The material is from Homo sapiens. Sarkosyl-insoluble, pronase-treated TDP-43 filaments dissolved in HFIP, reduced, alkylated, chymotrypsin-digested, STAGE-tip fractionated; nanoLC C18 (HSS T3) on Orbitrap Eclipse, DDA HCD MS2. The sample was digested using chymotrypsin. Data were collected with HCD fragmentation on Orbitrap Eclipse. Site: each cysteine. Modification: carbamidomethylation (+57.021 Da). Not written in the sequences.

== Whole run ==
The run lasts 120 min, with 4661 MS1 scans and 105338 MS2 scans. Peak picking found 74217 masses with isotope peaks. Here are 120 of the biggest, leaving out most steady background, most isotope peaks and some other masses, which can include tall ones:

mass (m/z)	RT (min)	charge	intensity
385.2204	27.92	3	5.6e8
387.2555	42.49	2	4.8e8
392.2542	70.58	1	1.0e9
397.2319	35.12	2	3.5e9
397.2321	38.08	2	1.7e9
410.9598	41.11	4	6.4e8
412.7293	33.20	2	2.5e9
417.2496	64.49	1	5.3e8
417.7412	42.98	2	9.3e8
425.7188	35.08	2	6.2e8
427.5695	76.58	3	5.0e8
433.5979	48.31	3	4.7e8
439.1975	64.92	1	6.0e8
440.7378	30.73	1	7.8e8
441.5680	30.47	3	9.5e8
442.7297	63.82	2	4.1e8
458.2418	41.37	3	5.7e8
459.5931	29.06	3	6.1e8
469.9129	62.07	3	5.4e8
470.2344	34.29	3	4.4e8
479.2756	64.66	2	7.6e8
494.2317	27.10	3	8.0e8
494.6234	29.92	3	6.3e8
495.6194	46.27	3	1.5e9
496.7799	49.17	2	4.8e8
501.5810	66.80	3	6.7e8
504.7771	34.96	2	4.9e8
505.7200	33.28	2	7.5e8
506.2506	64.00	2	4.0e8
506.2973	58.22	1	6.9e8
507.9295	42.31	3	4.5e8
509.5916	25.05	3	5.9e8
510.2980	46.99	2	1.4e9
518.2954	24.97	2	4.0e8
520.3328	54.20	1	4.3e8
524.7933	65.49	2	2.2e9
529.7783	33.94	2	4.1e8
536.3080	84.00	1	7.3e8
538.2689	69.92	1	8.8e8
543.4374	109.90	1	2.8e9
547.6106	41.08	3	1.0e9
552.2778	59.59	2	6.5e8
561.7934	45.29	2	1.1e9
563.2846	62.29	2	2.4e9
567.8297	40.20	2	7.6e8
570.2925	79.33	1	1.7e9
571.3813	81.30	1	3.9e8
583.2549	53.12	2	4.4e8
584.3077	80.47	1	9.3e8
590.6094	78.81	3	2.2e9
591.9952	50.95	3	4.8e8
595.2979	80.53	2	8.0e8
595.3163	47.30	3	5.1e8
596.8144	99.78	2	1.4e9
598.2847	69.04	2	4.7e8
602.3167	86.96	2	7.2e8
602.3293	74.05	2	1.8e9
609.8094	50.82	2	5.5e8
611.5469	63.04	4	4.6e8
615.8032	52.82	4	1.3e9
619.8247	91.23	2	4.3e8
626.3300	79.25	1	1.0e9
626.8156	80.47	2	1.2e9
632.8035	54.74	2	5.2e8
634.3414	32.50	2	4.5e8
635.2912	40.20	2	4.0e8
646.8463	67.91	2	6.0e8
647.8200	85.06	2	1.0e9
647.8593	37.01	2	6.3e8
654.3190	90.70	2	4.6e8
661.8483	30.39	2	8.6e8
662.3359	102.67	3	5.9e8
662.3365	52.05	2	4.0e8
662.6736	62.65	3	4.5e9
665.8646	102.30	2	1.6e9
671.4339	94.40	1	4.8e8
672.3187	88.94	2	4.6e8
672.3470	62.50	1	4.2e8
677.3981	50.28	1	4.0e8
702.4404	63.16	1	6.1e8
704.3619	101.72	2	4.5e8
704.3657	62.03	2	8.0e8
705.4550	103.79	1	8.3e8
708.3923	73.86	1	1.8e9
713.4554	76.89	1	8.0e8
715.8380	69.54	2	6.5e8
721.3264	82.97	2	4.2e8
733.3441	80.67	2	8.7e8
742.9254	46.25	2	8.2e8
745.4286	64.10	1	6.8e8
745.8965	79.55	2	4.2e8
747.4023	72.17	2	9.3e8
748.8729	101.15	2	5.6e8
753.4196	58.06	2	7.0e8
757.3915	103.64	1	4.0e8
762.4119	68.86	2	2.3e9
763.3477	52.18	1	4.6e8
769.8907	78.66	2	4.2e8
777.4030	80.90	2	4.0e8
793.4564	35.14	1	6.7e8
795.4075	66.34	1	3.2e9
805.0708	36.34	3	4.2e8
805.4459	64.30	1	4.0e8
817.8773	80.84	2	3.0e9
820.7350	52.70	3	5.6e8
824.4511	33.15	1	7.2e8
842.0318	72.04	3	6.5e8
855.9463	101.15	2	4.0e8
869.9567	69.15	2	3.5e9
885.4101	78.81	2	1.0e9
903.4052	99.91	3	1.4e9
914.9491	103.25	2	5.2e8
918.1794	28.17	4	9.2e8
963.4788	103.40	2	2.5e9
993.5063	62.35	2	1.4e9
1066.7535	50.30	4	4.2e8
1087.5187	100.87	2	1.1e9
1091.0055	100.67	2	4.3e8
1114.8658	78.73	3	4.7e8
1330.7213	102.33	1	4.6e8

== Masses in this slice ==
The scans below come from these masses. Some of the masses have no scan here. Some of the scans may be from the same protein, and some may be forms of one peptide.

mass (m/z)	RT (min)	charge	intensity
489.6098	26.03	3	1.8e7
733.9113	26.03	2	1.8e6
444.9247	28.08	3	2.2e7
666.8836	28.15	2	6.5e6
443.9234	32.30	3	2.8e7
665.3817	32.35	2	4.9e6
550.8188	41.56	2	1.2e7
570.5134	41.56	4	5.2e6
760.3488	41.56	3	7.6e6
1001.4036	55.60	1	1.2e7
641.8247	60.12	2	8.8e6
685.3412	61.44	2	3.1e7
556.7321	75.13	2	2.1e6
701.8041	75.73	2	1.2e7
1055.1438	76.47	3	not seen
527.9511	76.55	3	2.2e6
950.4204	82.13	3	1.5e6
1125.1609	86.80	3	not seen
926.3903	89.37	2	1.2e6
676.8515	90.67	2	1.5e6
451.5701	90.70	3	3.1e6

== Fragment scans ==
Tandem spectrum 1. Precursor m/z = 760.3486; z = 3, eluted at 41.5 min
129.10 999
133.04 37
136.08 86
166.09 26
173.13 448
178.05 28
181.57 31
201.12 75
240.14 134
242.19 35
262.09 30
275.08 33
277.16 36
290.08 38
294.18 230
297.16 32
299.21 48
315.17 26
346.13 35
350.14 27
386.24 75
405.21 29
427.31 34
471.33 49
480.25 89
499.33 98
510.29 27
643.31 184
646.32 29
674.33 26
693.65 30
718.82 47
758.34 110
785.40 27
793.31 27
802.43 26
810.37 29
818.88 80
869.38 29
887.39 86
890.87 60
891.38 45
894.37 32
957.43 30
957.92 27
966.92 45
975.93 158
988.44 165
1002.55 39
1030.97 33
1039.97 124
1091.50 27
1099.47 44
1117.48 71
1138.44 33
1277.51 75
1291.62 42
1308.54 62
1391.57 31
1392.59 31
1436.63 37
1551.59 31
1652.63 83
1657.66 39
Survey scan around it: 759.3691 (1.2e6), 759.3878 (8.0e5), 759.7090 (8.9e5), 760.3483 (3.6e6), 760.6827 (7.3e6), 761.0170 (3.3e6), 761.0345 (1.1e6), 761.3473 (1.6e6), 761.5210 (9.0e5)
Proposed peptide: SLKGIKTCNCETEDYGEKF
How sure: almost certain
Source protein: Heterogeneous nuclear ribonucleoprotein U (HNRNPU, Q00839)
Peak identities:
166.09: y1+
294.18: y2+
480.25: y4+
643.31: y5+
758.34: y6+
887.39: y7+
988.44: y8+
1117.48: y9+
1277.51: y10+
1391.57: y11+
1551.59: y12+
1652.63: y13+
890.87: y14++
975.93: y16++
1039.97: y17++
693.65: y17+++
201.12: b2+
386.24: b4+
499.33: b5+
1002.55: b9+
1291.62: b11+
646.32: b11++
818.88: b14++
277.16: y2-NH3+
405.21: y3-H2O+
869.38: y7-H2O+
1099.47: y9-H2O+
966.92: y16-H2O++
1030.97: y17-H2O++
810.37: b14-NH3++
173.13: a2+
471.33: a5+
242.19: internal LK
262.09: internal TC
275.08: internal CN
290.08: internal CE
297.16: internal GEK-H2O
299.21: internal LKG
315.17: internal GEK
346.13: internal TED
350.14: internal YGE
427.31: internal KGIK
133.04: immonium C(cam)
136.08: immonium Y

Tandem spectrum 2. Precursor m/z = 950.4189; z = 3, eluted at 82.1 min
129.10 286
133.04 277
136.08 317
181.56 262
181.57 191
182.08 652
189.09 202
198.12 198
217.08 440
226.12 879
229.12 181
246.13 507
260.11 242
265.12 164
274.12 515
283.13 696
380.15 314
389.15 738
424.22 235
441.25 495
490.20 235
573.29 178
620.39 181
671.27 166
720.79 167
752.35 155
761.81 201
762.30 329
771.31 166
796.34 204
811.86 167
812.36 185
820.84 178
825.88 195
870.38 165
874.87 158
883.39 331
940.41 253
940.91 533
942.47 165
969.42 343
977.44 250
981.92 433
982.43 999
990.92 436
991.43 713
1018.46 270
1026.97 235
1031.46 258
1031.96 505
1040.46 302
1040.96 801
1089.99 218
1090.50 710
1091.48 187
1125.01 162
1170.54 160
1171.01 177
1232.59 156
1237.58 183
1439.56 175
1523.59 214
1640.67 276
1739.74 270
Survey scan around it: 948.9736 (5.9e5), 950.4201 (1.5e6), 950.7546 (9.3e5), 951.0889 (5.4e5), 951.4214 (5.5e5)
Proposed peptide: KSPQPPVEEEDEHFDDTVVCLDTY
How sure: highly likely
Source protein: Heterogeneous nuclear ribonucleoprotein U (HNRNPU, Q00839)
Peak identities:
182.08: y1+
283.13: y2+
671.27: y5+
441.25: b4+
940.41: b16++
990.92: b17++
1040.46: b18++
1089.99: b19++
265.12: y2-H2O+
380.15: y3-H2O+
198.12: b2-H2O+
424.22: b4-NH3+
981.92: b17-H2O++
982.43: b17-NH3++
1031.46: b18-H2O++
1031.96: b18-NH3++
389.15: internal CLD
490.20: internal CLDT
133.04: immonium C(cam)
136.08: immonium Y
940.91: b16++ 13C
991.43: b17++ 13C

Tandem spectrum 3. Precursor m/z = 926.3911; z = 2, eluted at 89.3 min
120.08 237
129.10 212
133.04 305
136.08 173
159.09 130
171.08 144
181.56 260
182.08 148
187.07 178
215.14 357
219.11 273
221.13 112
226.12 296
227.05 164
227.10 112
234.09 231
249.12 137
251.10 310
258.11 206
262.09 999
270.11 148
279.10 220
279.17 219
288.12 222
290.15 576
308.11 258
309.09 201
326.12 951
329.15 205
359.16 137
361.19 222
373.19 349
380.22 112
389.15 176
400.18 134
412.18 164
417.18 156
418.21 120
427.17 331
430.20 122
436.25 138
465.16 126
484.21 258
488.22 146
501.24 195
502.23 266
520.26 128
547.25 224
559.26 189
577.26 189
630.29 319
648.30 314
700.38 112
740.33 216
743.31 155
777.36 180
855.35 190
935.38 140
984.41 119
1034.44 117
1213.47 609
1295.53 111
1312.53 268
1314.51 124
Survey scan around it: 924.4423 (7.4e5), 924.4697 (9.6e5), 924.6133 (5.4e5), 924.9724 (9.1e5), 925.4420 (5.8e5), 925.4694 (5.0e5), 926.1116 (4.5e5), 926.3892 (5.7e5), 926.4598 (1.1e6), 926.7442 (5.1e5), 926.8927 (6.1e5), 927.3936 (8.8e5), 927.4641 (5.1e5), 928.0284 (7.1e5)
Proposed peptide: DYGEKFDENDVITCF
How sure: almost certain
Source protein: Heterogeneous nuclear ribonucleoprotein U (HNRNPU, Q00839)
Peak identities:
326.12: y2+
427.17: y3+
279.10: b2+
465.16: b4+
740.33: b6+
855.35: b7+
984.41: b8+
1213.47: b10+
1312.53: b11+
308.11: y2-H2O+
1295.53: b11-NH3+
251.10: a2+
329.15: internal NDV
120.08: immonium F
133.04: immonium C(cam)
136.08: immonium Y

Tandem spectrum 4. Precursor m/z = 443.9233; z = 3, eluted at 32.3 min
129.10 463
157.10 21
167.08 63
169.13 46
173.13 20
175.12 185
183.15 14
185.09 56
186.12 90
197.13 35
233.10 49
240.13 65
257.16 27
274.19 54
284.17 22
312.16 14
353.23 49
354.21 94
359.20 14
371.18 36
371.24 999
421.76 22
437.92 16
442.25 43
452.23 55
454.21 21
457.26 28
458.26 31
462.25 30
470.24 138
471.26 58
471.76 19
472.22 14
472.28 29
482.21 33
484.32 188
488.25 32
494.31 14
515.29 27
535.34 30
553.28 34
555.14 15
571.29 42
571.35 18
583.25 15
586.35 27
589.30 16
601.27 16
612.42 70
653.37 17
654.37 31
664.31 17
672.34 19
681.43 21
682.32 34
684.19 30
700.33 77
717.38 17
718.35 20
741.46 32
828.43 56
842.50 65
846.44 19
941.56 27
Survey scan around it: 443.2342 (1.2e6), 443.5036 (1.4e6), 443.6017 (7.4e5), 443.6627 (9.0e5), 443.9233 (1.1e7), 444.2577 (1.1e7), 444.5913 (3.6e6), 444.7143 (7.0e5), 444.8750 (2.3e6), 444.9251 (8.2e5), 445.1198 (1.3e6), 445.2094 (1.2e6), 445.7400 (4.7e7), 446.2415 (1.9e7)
Proposed peptide: EMKVTEKIPVR
How sure: almost certain
Source protein: Heterogeneous nuclear ribonucleoprotein U (HNRNPU, Q00839)
Peak identities:
175.12: y1+
274.19: y2+
371.24: y3+
186.12: y3++
484.32: y4+
612.42: y5+
741.46: y6+
842.50: y7+
421.76: y7++
535.34: y9++
488.25: b4+
589.30: b5+
718.35: b6+
846.44: b7+
257.16: y2-NH3+
353.23: y3-H2O+
354.21: y3-NH3+
470.24: b4-H2O+
571.29: b5-H2O+
700.33: b6-H2O+
828.43: b7-H2O+
471.26: b8-H2O++
233.10: a2+
437.92: prec-H2O+++
169.13: internal PV-CO
197.13: internal PV
458.26: internal KVTE
472.28: internal TEKI

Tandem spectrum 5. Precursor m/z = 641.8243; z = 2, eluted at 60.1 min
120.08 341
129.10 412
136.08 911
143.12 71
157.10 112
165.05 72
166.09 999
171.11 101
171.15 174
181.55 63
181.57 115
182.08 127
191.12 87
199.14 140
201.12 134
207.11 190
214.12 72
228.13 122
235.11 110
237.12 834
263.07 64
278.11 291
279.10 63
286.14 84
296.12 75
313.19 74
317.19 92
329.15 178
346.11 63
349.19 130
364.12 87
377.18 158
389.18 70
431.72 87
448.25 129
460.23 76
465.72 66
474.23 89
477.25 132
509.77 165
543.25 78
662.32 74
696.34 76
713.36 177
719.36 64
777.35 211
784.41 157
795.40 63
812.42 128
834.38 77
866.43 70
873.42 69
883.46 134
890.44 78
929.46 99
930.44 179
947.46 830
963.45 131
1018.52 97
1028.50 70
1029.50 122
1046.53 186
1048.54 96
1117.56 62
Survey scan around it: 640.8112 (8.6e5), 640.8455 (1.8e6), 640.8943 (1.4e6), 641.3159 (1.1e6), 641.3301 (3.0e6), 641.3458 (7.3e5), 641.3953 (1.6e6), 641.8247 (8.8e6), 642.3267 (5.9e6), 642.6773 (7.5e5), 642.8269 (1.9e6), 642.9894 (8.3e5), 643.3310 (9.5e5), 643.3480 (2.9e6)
Proposed peptide: YAKNGQDLGVAF
How sure: almost certain
Source protein: Heterogeneous nuclear ribonucleoprotein U (HNRNPU, Q00839)
Peak identities:
166.09: y1+
237.12: y2+
1048.54: y10+
235.11: b2+
477.25: b4+
662.32: b6+
777.35: b7+
389.18: b7++
890.44: b8+
947.46: b9+
474.23: b9++
1046.53: b10+
1117.56: b11+
930.44: b9-NH3+
465.72: b9-NH3++
1029.50: b10-NH3+
207.11: a2+
129.10: internal GV-CO
143.12: internal LG-CO
157.10: internal GV
171.11: internal LG
228.13: internal GVA
286.14: internal DLG
120.08: immonium F
136.08: immonium Y

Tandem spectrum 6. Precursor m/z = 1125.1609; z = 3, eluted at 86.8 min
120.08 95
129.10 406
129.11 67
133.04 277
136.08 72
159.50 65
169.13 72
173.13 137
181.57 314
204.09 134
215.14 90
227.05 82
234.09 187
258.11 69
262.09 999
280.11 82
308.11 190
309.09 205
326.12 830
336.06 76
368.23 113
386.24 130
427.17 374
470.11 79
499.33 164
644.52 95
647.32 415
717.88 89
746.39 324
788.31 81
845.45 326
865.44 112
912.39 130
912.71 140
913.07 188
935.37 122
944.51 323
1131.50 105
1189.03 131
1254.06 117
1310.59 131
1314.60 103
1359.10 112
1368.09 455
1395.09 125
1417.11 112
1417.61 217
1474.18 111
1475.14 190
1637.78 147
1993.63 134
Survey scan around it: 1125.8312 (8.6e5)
Proposed peptide: SLKGIKTCN(deam)CETEDYGEKFDENDVITCF
How sure: more likely than not
Source protein: Heterogeneous nuclear ribonucleoprotein U (HNRNPU, Q00839), if the peptide is right
Peak identities:
326.12: y2+
427.17: y3+
386.24: b4+
499.33: b5+
1131.50: b19++
1189.03: b20++
1310.59: b22++
1368.09: b23++
1417.61: b24++
1474.18: b25++
308.11: y2-H2O+
368.23: b4-H2O+
1359.10: b23-H2O++
173.13: a2+
120.08: immonium F
133.04: immonium C(cam)
136.08: immonium Y

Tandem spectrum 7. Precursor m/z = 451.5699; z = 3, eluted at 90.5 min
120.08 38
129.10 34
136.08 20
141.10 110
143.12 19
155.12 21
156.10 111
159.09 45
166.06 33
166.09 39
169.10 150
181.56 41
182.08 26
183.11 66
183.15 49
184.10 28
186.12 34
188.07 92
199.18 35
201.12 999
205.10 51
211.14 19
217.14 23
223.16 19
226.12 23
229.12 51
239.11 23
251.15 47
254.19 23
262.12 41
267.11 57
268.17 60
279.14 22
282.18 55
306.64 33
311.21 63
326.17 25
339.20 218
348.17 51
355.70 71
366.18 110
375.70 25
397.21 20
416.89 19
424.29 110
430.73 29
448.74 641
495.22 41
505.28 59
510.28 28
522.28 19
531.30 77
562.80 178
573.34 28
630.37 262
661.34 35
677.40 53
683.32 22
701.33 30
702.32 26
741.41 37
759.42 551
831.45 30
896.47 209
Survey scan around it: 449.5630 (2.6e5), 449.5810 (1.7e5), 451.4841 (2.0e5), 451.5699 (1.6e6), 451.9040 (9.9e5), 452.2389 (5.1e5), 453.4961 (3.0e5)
Proposed peptide: DIDIHEVRIGW
How sure: almost certain
Source protein: Heterogeneous nuclear ribonucleoprotein U (HNRNPU, Q00839)
Peak identities:
205.10: y1+
262.12: y2+
531.30: y4+
630.37: y5+
759.42: y6+
896.47: y7+
448.74: y7++
505.28: y8++
562.80: y9++
229.12: b2+
741.41: y6-H2O+
201.12: a2+
223.16: internal IH-CO
239.11: internal HE-CO
251.15: internal IH
267.11: internal HE
366.18: internal DIH
495.22: internal DIHE
522.28: internal HEVR
159.09: immonium W

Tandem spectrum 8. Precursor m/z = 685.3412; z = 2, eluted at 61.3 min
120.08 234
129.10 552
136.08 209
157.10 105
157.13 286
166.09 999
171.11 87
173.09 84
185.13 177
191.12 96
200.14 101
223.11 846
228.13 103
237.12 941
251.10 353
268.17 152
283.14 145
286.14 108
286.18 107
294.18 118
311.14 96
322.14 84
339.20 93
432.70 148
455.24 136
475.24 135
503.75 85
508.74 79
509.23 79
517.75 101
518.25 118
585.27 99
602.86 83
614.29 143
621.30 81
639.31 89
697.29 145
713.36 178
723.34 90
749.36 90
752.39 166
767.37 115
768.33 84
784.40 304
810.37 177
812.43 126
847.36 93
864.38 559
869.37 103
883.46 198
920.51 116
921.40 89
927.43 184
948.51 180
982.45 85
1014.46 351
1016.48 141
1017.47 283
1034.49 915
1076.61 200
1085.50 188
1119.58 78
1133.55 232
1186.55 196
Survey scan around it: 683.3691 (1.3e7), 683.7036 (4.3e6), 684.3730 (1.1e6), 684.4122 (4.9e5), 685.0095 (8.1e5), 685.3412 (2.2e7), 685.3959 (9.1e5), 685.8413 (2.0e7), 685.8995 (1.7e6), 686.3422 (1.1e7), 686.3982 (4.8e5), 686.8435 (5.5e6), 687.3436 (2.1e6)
Compared with scan 5, the neutral mass is about 87.03 Da heavier. Shared peaks include scan 5's y1+ and y2+. Shifted by that mass, divided by the ion's charge: scan 5's b2+ to 322.14 (b3+ here), b6+ to 749.36 (b7+ here), b7+ to 864.38 (b8+ here), b7++ to 432.70 (b8++ here), b9+ to 1034.49 (b10+ here).
Proposed peptide: SYAKNGQDLGVAF
How sure: almost certain
Source protein: Heterogeneous nuclear ribonucleoprotein U (HNRNPU, Q00839)
Peak identities:
166.09: y1+
237.12: y2+
1119.58: y11+
251.10: b2+
322.14: b3+
621.30: b6+
749.36: b7+
864.38: b8+
432.70: b8++
1034.49: b10+
517.75: b10++
1133.55: b11+
847.36: b8-NH3+
1016.48: b10-H2O+
1017.47: b10-NH3+
508.74: b10-H2O++
509.23: b10-NH3++
223.11: a2+
129.10: internal GV-CO
157.10: internal GV
171.11: internal LG
200.14: internal AK
228.13: internal GVA
286.14: internal DLG
120.08: immonium F
136.08: immonium Y
518.25: b10++ 13C

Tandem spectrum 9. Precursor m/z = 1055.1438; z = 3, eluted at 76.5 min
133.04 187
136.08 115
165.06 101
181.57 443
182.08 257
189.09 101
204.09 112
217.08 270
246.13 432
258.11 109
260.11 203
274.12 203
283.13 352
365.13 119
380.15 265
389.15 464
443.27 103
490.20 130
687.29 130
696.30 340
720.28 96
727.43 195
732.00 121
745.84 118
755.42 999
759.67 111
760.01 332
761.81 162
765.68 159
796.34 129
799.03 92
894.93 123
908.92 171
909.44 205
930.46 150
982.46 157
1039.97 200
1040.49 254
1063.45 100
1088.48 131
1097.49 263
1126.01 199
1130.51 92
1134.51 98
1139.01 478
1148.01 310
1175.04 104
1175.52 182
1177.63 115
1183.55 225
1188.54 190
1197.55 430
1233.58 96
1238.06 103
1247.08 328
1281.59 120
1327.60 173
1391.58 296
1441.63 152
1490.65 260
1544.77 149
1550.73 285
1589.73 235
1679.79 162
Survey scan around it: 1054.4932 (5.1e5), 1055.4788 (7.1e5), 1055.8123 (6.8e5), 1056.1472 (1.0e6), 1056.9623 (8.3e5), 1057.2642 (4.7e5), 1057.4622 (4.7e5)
Against scan 2, this peptide measures about 314.17 Da heavier. Recurring here: scan 2's y1+ and y2+. Moved by the same mass, divided by the ion's charge: scan 2's b4+ to 755.42 (b7+ here), b16++ to 1097.49 (b19++ here), b17++ to 1148.01 (b20++ here), b18++ to 1197.55 (b21++ here), b19++ to 1247.08 (b22++ here).
Proposed peptide: SRAKSPQPPVEEEDEHFDDTVVCLDTY
How sure: almost certain
Source protein: Heterogeneous nuclear ribonucleoprotein U (HNRNPU, Q00839)
Peak identities:
182.08: y1+
283.13: y2+
443.27: b4+
755.42: b7+
1177.63: b11+
1550.73: b14+
1679.79: b15+
908.92: b16++
982.46: b17++
1039.97: b18++
1097.49: b19++
1148.01: b20++
1197.55: b21++
1247.08: b22++
380.15: y3-H2O+
1088.48: b19-H2O++
1139.01: b20-H2O++
1188.54: b21-H2O++
1238.06: b22-H2O++
189.09: internal DT-CO
217.08: internal DT
246.13: internal CL-CO
260.11: internal VC
274.12: internal CL
389.15: internal CLD
490.20: internal CLDT
133.04: immonium C(cam)
136.08: immonium Y

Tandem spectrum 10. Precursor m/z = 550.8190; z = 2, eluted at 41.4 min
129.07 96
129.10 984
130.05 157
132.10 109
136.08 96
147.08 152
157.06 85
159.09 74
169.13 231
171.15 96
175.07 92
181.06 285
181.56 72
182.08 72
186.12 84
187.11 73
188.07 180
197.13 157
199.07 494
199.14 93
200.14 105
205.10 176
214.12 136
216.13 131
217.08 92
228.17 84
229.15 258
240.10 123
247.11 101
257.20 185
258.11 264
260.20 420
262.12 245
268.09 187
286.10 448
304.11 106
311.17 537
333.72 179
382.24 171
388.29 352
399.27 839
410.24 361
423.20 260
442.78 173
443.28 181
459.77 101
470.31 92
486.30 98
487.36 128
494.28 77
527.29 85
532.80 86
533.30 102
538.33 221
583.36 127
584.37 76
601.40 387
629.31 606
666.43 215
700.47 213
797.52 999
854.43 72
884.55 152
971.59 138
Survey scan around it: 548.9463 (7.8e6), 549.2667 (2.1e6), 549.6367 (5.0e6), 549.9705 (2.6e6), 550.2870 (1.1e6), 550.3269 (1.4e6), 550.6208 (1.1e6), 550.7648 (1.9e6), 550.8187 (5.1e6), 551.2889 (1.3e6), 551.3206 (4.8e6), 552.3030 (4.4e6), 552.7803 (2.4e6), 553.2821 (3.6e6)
Proposed peptide: (ac)-SSSPVNVKKL
How sure: almost certain
Source protein: Heterogeneous nuclear ribonucleoprotein U (HNRNPU, Q00839)
Peak identities:
132.10: y1+
260.20: y2+
388.29: y3+
487.36: y4+
601.40: y5+
700.47: y6+
797.52: y7+
399.27: y7++
884.55: y8+
442.78: y8++
971.59: y9+
486.30: y9++
130.05: b1+
217.08: b2+
304.11: b3+
584.37: y5-NH3+
199.07: b2-H2O+
286.10: b3-H2O+
311.17: internal PVN
410.24: internal PVNV
470.31: internal NVKK
538.33: internal PVNVK
666.43: internal PVNVKK
443.28: y8++ 13C

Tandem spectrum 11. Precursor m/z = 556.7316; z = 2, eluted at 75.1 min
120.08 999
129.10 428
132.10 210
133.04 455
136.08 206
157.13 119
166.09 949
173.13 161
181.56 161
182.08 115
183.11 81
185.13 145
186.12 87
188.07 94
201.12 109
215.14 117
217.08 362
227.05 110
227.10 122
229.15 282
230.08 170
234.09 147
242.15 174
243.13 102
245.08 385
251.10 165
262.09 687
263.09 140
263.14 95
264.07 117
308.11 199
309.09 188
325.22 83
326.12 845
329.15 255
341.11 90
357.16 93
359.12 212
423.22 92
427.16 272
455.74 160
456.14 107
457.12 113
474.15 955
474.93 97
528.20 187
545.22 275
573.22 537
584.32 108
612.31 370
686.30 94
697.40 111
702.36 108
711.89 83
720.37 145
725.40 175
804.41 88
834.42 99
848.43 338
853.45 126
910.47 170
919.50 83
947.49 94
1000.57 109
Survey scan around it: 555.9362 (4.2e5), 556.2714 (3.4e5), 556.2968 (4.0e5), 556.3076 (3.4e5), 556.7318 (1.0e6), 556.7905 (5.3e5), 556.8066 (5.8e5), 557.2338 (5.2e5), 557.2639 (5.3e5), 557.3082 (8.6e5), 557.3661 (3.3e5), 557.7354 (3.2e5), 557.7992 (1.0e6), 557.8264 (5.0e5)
Compared with scan 3, the neutral mass is about 739.32 Da lighter. Shared peaks include scan 3's y2+ and y3+. Moved by the same mass: that scan's b10+ to 474.15 (b4+ here), b11+ to 573.22 (b5+ here).
Proposed peptide: DENDVITCF
How sure: almost certain
Source protein: Heterogeneous nuclear ribonucleoprotein U (HNRNPU, Q00839)
Peak identities:
166.09: y1+
326.12: y2+
427.16: y3+
245.08: b2+
359.12: b3+
474.15: b4+
573.22: b5+
686.30: b6+
308.11: y2-H2O+
341.11: b3-H2O+
456.14: b4-H2O+
457.12: b4-NH3+
217.08: a2+
545.22: a5+
215.14: internal IT
230.08: internal ND
234.09: internal TC-CO
262.09: internal TC
329.15: internal NDV
120.08: immonium F
133.04: immonium C(cam)

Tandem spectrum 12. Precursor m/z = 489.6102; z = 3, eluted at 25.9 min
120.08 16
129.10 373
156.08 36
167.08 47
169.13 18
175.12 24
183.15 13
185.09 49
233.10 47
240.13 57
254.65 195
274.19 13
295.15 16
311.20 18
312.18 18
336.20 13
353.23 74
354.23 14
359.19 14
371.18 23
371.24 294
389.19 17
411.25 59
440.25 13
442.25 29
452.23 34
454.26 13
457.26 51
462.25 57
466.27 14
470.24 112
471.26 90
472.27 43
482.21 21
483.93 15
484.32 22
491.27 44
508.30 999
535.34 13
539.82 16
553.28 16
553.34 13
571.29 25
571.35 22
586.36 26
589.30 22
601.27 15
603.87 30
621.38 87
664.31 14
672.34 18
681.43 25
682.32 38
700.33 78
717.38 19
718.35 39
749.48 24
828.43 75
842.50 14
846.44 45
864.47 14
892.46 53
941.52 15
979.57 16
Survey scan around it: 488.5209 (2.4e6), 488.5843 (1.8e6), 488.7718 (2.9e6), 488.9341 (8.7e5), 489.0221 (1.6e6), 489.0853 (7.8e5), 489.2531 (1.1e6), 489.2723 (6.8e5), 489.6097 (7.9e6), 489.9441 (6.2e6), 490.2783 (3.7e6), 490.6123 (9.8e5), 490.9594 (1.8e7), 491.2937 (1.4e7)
Compared with scan 4, the neutral mass is about 137.06 Da heavier. Recurring here: that scan's b5+, b6+ and b7+. Shifted by that mass, divided by the ion's charge: that scan's y1+ to 312.18 (y2+ here), y2+ to 411.25 (y3+ here), y3+ to 508.30 (y4+ here), y3++ to 254.65 (y4++ here), y4+ to 621.38 (y5+ here).
Proposed peptide: EMKVTEKIPVRH
How sure: almost certain
Source protein: Heterogeneous nuclear ribonucleoprotein U (HNRNPU, Q00839)
Peak identities:
156.08: y1+
312.18: y2+
411.25: y3+
508.30: y4+
254.65: y4++
621.38: y5+
749.48: y6+
979.57: y8+
539.82: y9++
603.87: y10++
389.19: b3+
589.30: b5+
295.15: b5++
718.35: b6+
846.44: b7+
491.27: y4-NH3+
371.18: b3-H2O+
470.24: b4-H2O+
571.29: b5-H2O+
700.33: b6-H2O+
828.43: b7-H2O+
941.52: b8-H2O+
471.26: b8-H2O++
233.10: a2+
483.93: prec-NH3+++
353.23: internal PVR
359.19: internal TEK

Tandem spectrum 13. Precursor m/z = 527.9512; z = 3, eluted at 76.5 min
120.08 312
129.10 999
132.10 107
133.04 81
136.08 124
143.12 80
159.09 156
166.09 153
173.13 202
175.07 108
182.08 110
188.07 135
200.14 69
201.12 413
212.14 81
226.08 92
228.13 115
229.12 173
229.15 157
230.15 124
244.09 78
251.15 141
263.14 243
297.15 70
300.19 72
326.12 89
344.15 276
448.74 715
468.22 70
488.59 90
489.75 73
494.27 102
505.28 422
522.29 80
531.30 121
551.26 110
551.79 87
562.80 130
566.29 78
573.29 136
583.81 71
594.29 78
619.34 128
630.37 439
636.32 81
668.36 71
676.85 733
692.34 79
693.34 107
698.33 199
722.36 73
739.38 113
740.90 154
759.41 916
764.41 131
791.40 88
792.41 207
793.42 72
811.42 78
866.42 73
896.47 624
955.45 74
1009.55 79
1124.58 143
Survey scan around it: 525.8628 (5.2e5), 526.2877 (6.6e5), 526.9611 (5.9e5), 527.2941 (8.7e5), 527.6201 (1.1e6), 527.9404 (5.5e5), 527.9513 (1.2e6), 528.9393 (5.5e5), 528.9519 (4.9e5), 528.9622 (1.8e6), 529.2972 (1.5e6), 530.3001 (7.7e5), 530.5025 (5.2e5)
Against scan 7, this peptide measures about 229.14 Da heavier. Shared peaks include scan 7's y4+, y5+, y6+, y7+, y7++, y8++ and y9++.
Proposed peptide: TKDIDIHEVRIGW
How sure: almost certain
Source protein: Heterogeneous nuclear ribonucleoprotein U (HNRNPU, Q00839)
Peak identities:
531.30: y4+
630.37: y5+
759.41: y6+
896.47: y7+
448.74: y7++
1009.55: y8+
505.28: y8++
1124.58: y9+
562.80: y9++
619.34: y10++
676.85: y11++
740.90: y12++
494.27: y12+++
230.15: b2+
573.29: b5+
212.14: b2-H2O+
668.36: b6-H2O+
468.22: b8-NH3++
201.12: internal DI-CO
229.12: internal DI
251.15: internal IH
344.15: internal DID
159.09: immonium W

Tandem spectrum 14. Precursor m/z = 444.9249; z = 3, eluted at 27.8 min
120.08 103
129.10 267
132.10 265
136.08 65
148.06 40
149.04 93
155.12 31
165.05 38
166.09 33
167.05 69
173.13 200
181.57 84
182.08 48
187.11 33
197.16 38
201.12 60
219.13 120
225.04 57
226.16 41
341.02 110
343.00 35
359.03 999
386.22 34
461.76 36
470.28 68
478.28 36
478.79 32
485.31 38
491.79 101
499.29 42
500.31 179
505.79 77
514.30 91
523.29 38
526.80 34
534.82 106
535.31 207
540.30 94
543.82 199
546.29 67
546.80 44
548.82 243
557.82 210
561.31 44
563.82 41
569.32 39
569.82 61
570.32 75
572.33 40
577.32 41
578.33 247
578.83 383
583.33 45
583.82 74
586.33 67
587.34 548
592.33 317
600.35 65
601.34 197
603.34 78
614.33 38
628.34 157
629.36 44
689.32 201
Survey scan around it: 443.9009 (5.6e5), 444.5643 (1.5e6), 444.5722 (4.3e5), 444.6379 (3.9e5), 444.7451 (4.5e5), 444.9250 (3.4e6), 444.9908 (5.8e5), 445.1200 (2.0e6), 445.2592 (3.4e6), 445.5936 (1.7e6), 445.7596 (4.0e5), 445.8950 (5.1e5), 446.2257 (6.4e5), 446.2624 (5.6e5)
Proposed peptide: KISRDRLSASSL
How sure: almost certain
Source protein: Heterogeneous nuclear ribonucleoprotein U (HNRNPU, Q00839)
Peak identities:
132.10: y1+
219.13: y2+
577.32: y6+
546.29: y10++
600.35: b5+
478.79: b8++
514.30: b9++
557.82: b10++
601.34: b11++
201.12: y2-H2O+
583.33: b5-NH3+
470.28: b8-NH3++
505.79: b9-NH3++
548.82: b10-H2O++
592.33: b11-H2O++

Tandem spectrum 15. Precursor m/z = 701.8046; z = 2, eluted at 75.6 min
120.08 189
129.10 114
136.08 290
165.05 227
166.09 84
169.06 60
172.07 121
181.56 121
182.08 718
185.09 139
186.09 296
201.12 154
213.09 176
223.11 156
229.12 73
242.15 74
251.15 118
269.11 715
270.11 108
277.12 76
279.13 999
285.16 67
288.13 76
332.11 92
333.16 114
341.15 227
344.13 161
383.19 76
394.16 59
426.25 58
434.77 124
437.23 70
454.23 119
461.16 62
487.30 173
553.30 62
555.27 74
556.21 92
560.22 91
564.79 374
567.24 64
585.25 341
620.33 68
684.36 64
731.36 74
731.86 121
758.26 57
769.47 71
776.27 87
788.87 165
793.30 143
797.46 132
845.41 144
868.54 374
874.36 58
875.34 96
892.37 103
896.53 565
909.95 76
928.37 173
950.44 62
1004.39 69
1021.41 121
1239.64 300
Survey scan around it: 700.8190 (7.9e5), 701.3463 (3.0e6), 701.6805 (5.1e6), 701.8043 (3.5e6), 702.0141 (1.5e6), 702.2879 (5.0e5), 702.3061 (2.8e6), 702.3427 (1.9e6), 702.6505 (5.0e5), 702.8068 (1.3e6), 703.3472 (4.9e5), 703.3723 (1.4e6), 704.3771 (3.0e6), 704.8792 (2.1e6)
Proposed peptide: ANFESDEVELSY
How sure: almost certain
Source protein: Heterogeneous nuclear ribonucleoprotein U (HNRNPU, Q00839)
Peak identities:
182.08: y1+
269.11: y2+
186.09: b2+
333.16: b3+
793.30: b7+
892.37: b8+
1021.41: b9+
169.06: b2-NH3+
776.27: b7-NH3+
874.36: b8-H2O+
875.34: b8-NH3+
1004.39: b9-NH3+
332.11: internal ESD
120.08: immonium F
136.08: immonium Y

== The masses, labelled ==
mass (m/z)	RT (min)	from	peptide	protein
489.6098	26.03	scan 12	EMKVTEKIPVRH	HNRNPU
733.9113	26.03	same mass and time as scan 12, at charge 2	EMKVTEKIPVRH	HNRNPU
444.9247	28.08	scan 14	KISRDRLSASSL	HNRNPU
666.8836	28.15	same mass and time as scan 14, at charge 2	KISRDRLSASSL	HNRNPU
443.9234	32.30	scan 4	EMKVTEKIPVR	HNRNPU
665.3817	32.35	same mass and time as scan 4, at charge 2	EMKVTEKIPVR	HNRNPU
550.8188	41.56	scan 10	(ac)-SSSPVNVKKL	HNRNPU
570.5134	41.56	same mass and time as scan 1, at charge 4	SLKGIKTCNCETEDYGEKF	HNRNPU
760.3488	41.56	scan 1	SLKGIKTCNCETEDYGEKF	HNRNPU
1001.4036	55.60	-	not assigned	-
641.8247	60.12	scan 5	YAKNGQDLGVAF	HNRNPU
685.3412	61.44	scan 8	SYAKNGQDLGVAF	HNRNPU
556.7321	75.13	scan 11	DENDVITCF	HNRNPU
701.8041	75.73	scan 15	ANFESDEVELSY	HNRNPU
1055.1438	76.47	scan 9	SRAKSPQPPVEEEDEHFDDTVVCLDTY	HNRNPU
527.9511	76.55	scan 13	TKDIDIHEVRIGW	HNRNPU
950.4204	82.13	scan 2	KSPQPPVEEEDEHFDDTVVCLDTY	HNRNPU
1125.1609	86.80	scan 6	SLKGIKTCN(deam)CETEDYGEKFDENDVITCF (uncertain)	HNRNPU, if the peptide is right
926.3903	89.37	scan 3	DYGEKFDENDVITCF	HNRNPU
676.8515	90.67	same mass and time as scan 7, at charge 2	DIDIHEVRIGW	HNRNPU
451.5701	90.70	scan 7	DIDIHEVRIGW	HNRNPU

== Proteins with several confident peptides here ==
- Scans 1, 2, 3, 4, 5, 7, 8, 9, 10, 11, 12, 13, 14 and 15: 14 peptides of Heterogeneous nuclear ribonucleoprotein U (HNRNPU, Q00839). These scans cover residues 2-11, 267-293, 300-311, 337-348, 351-363 and 382-432 of its 825 residues. Scan 6 may belong here too.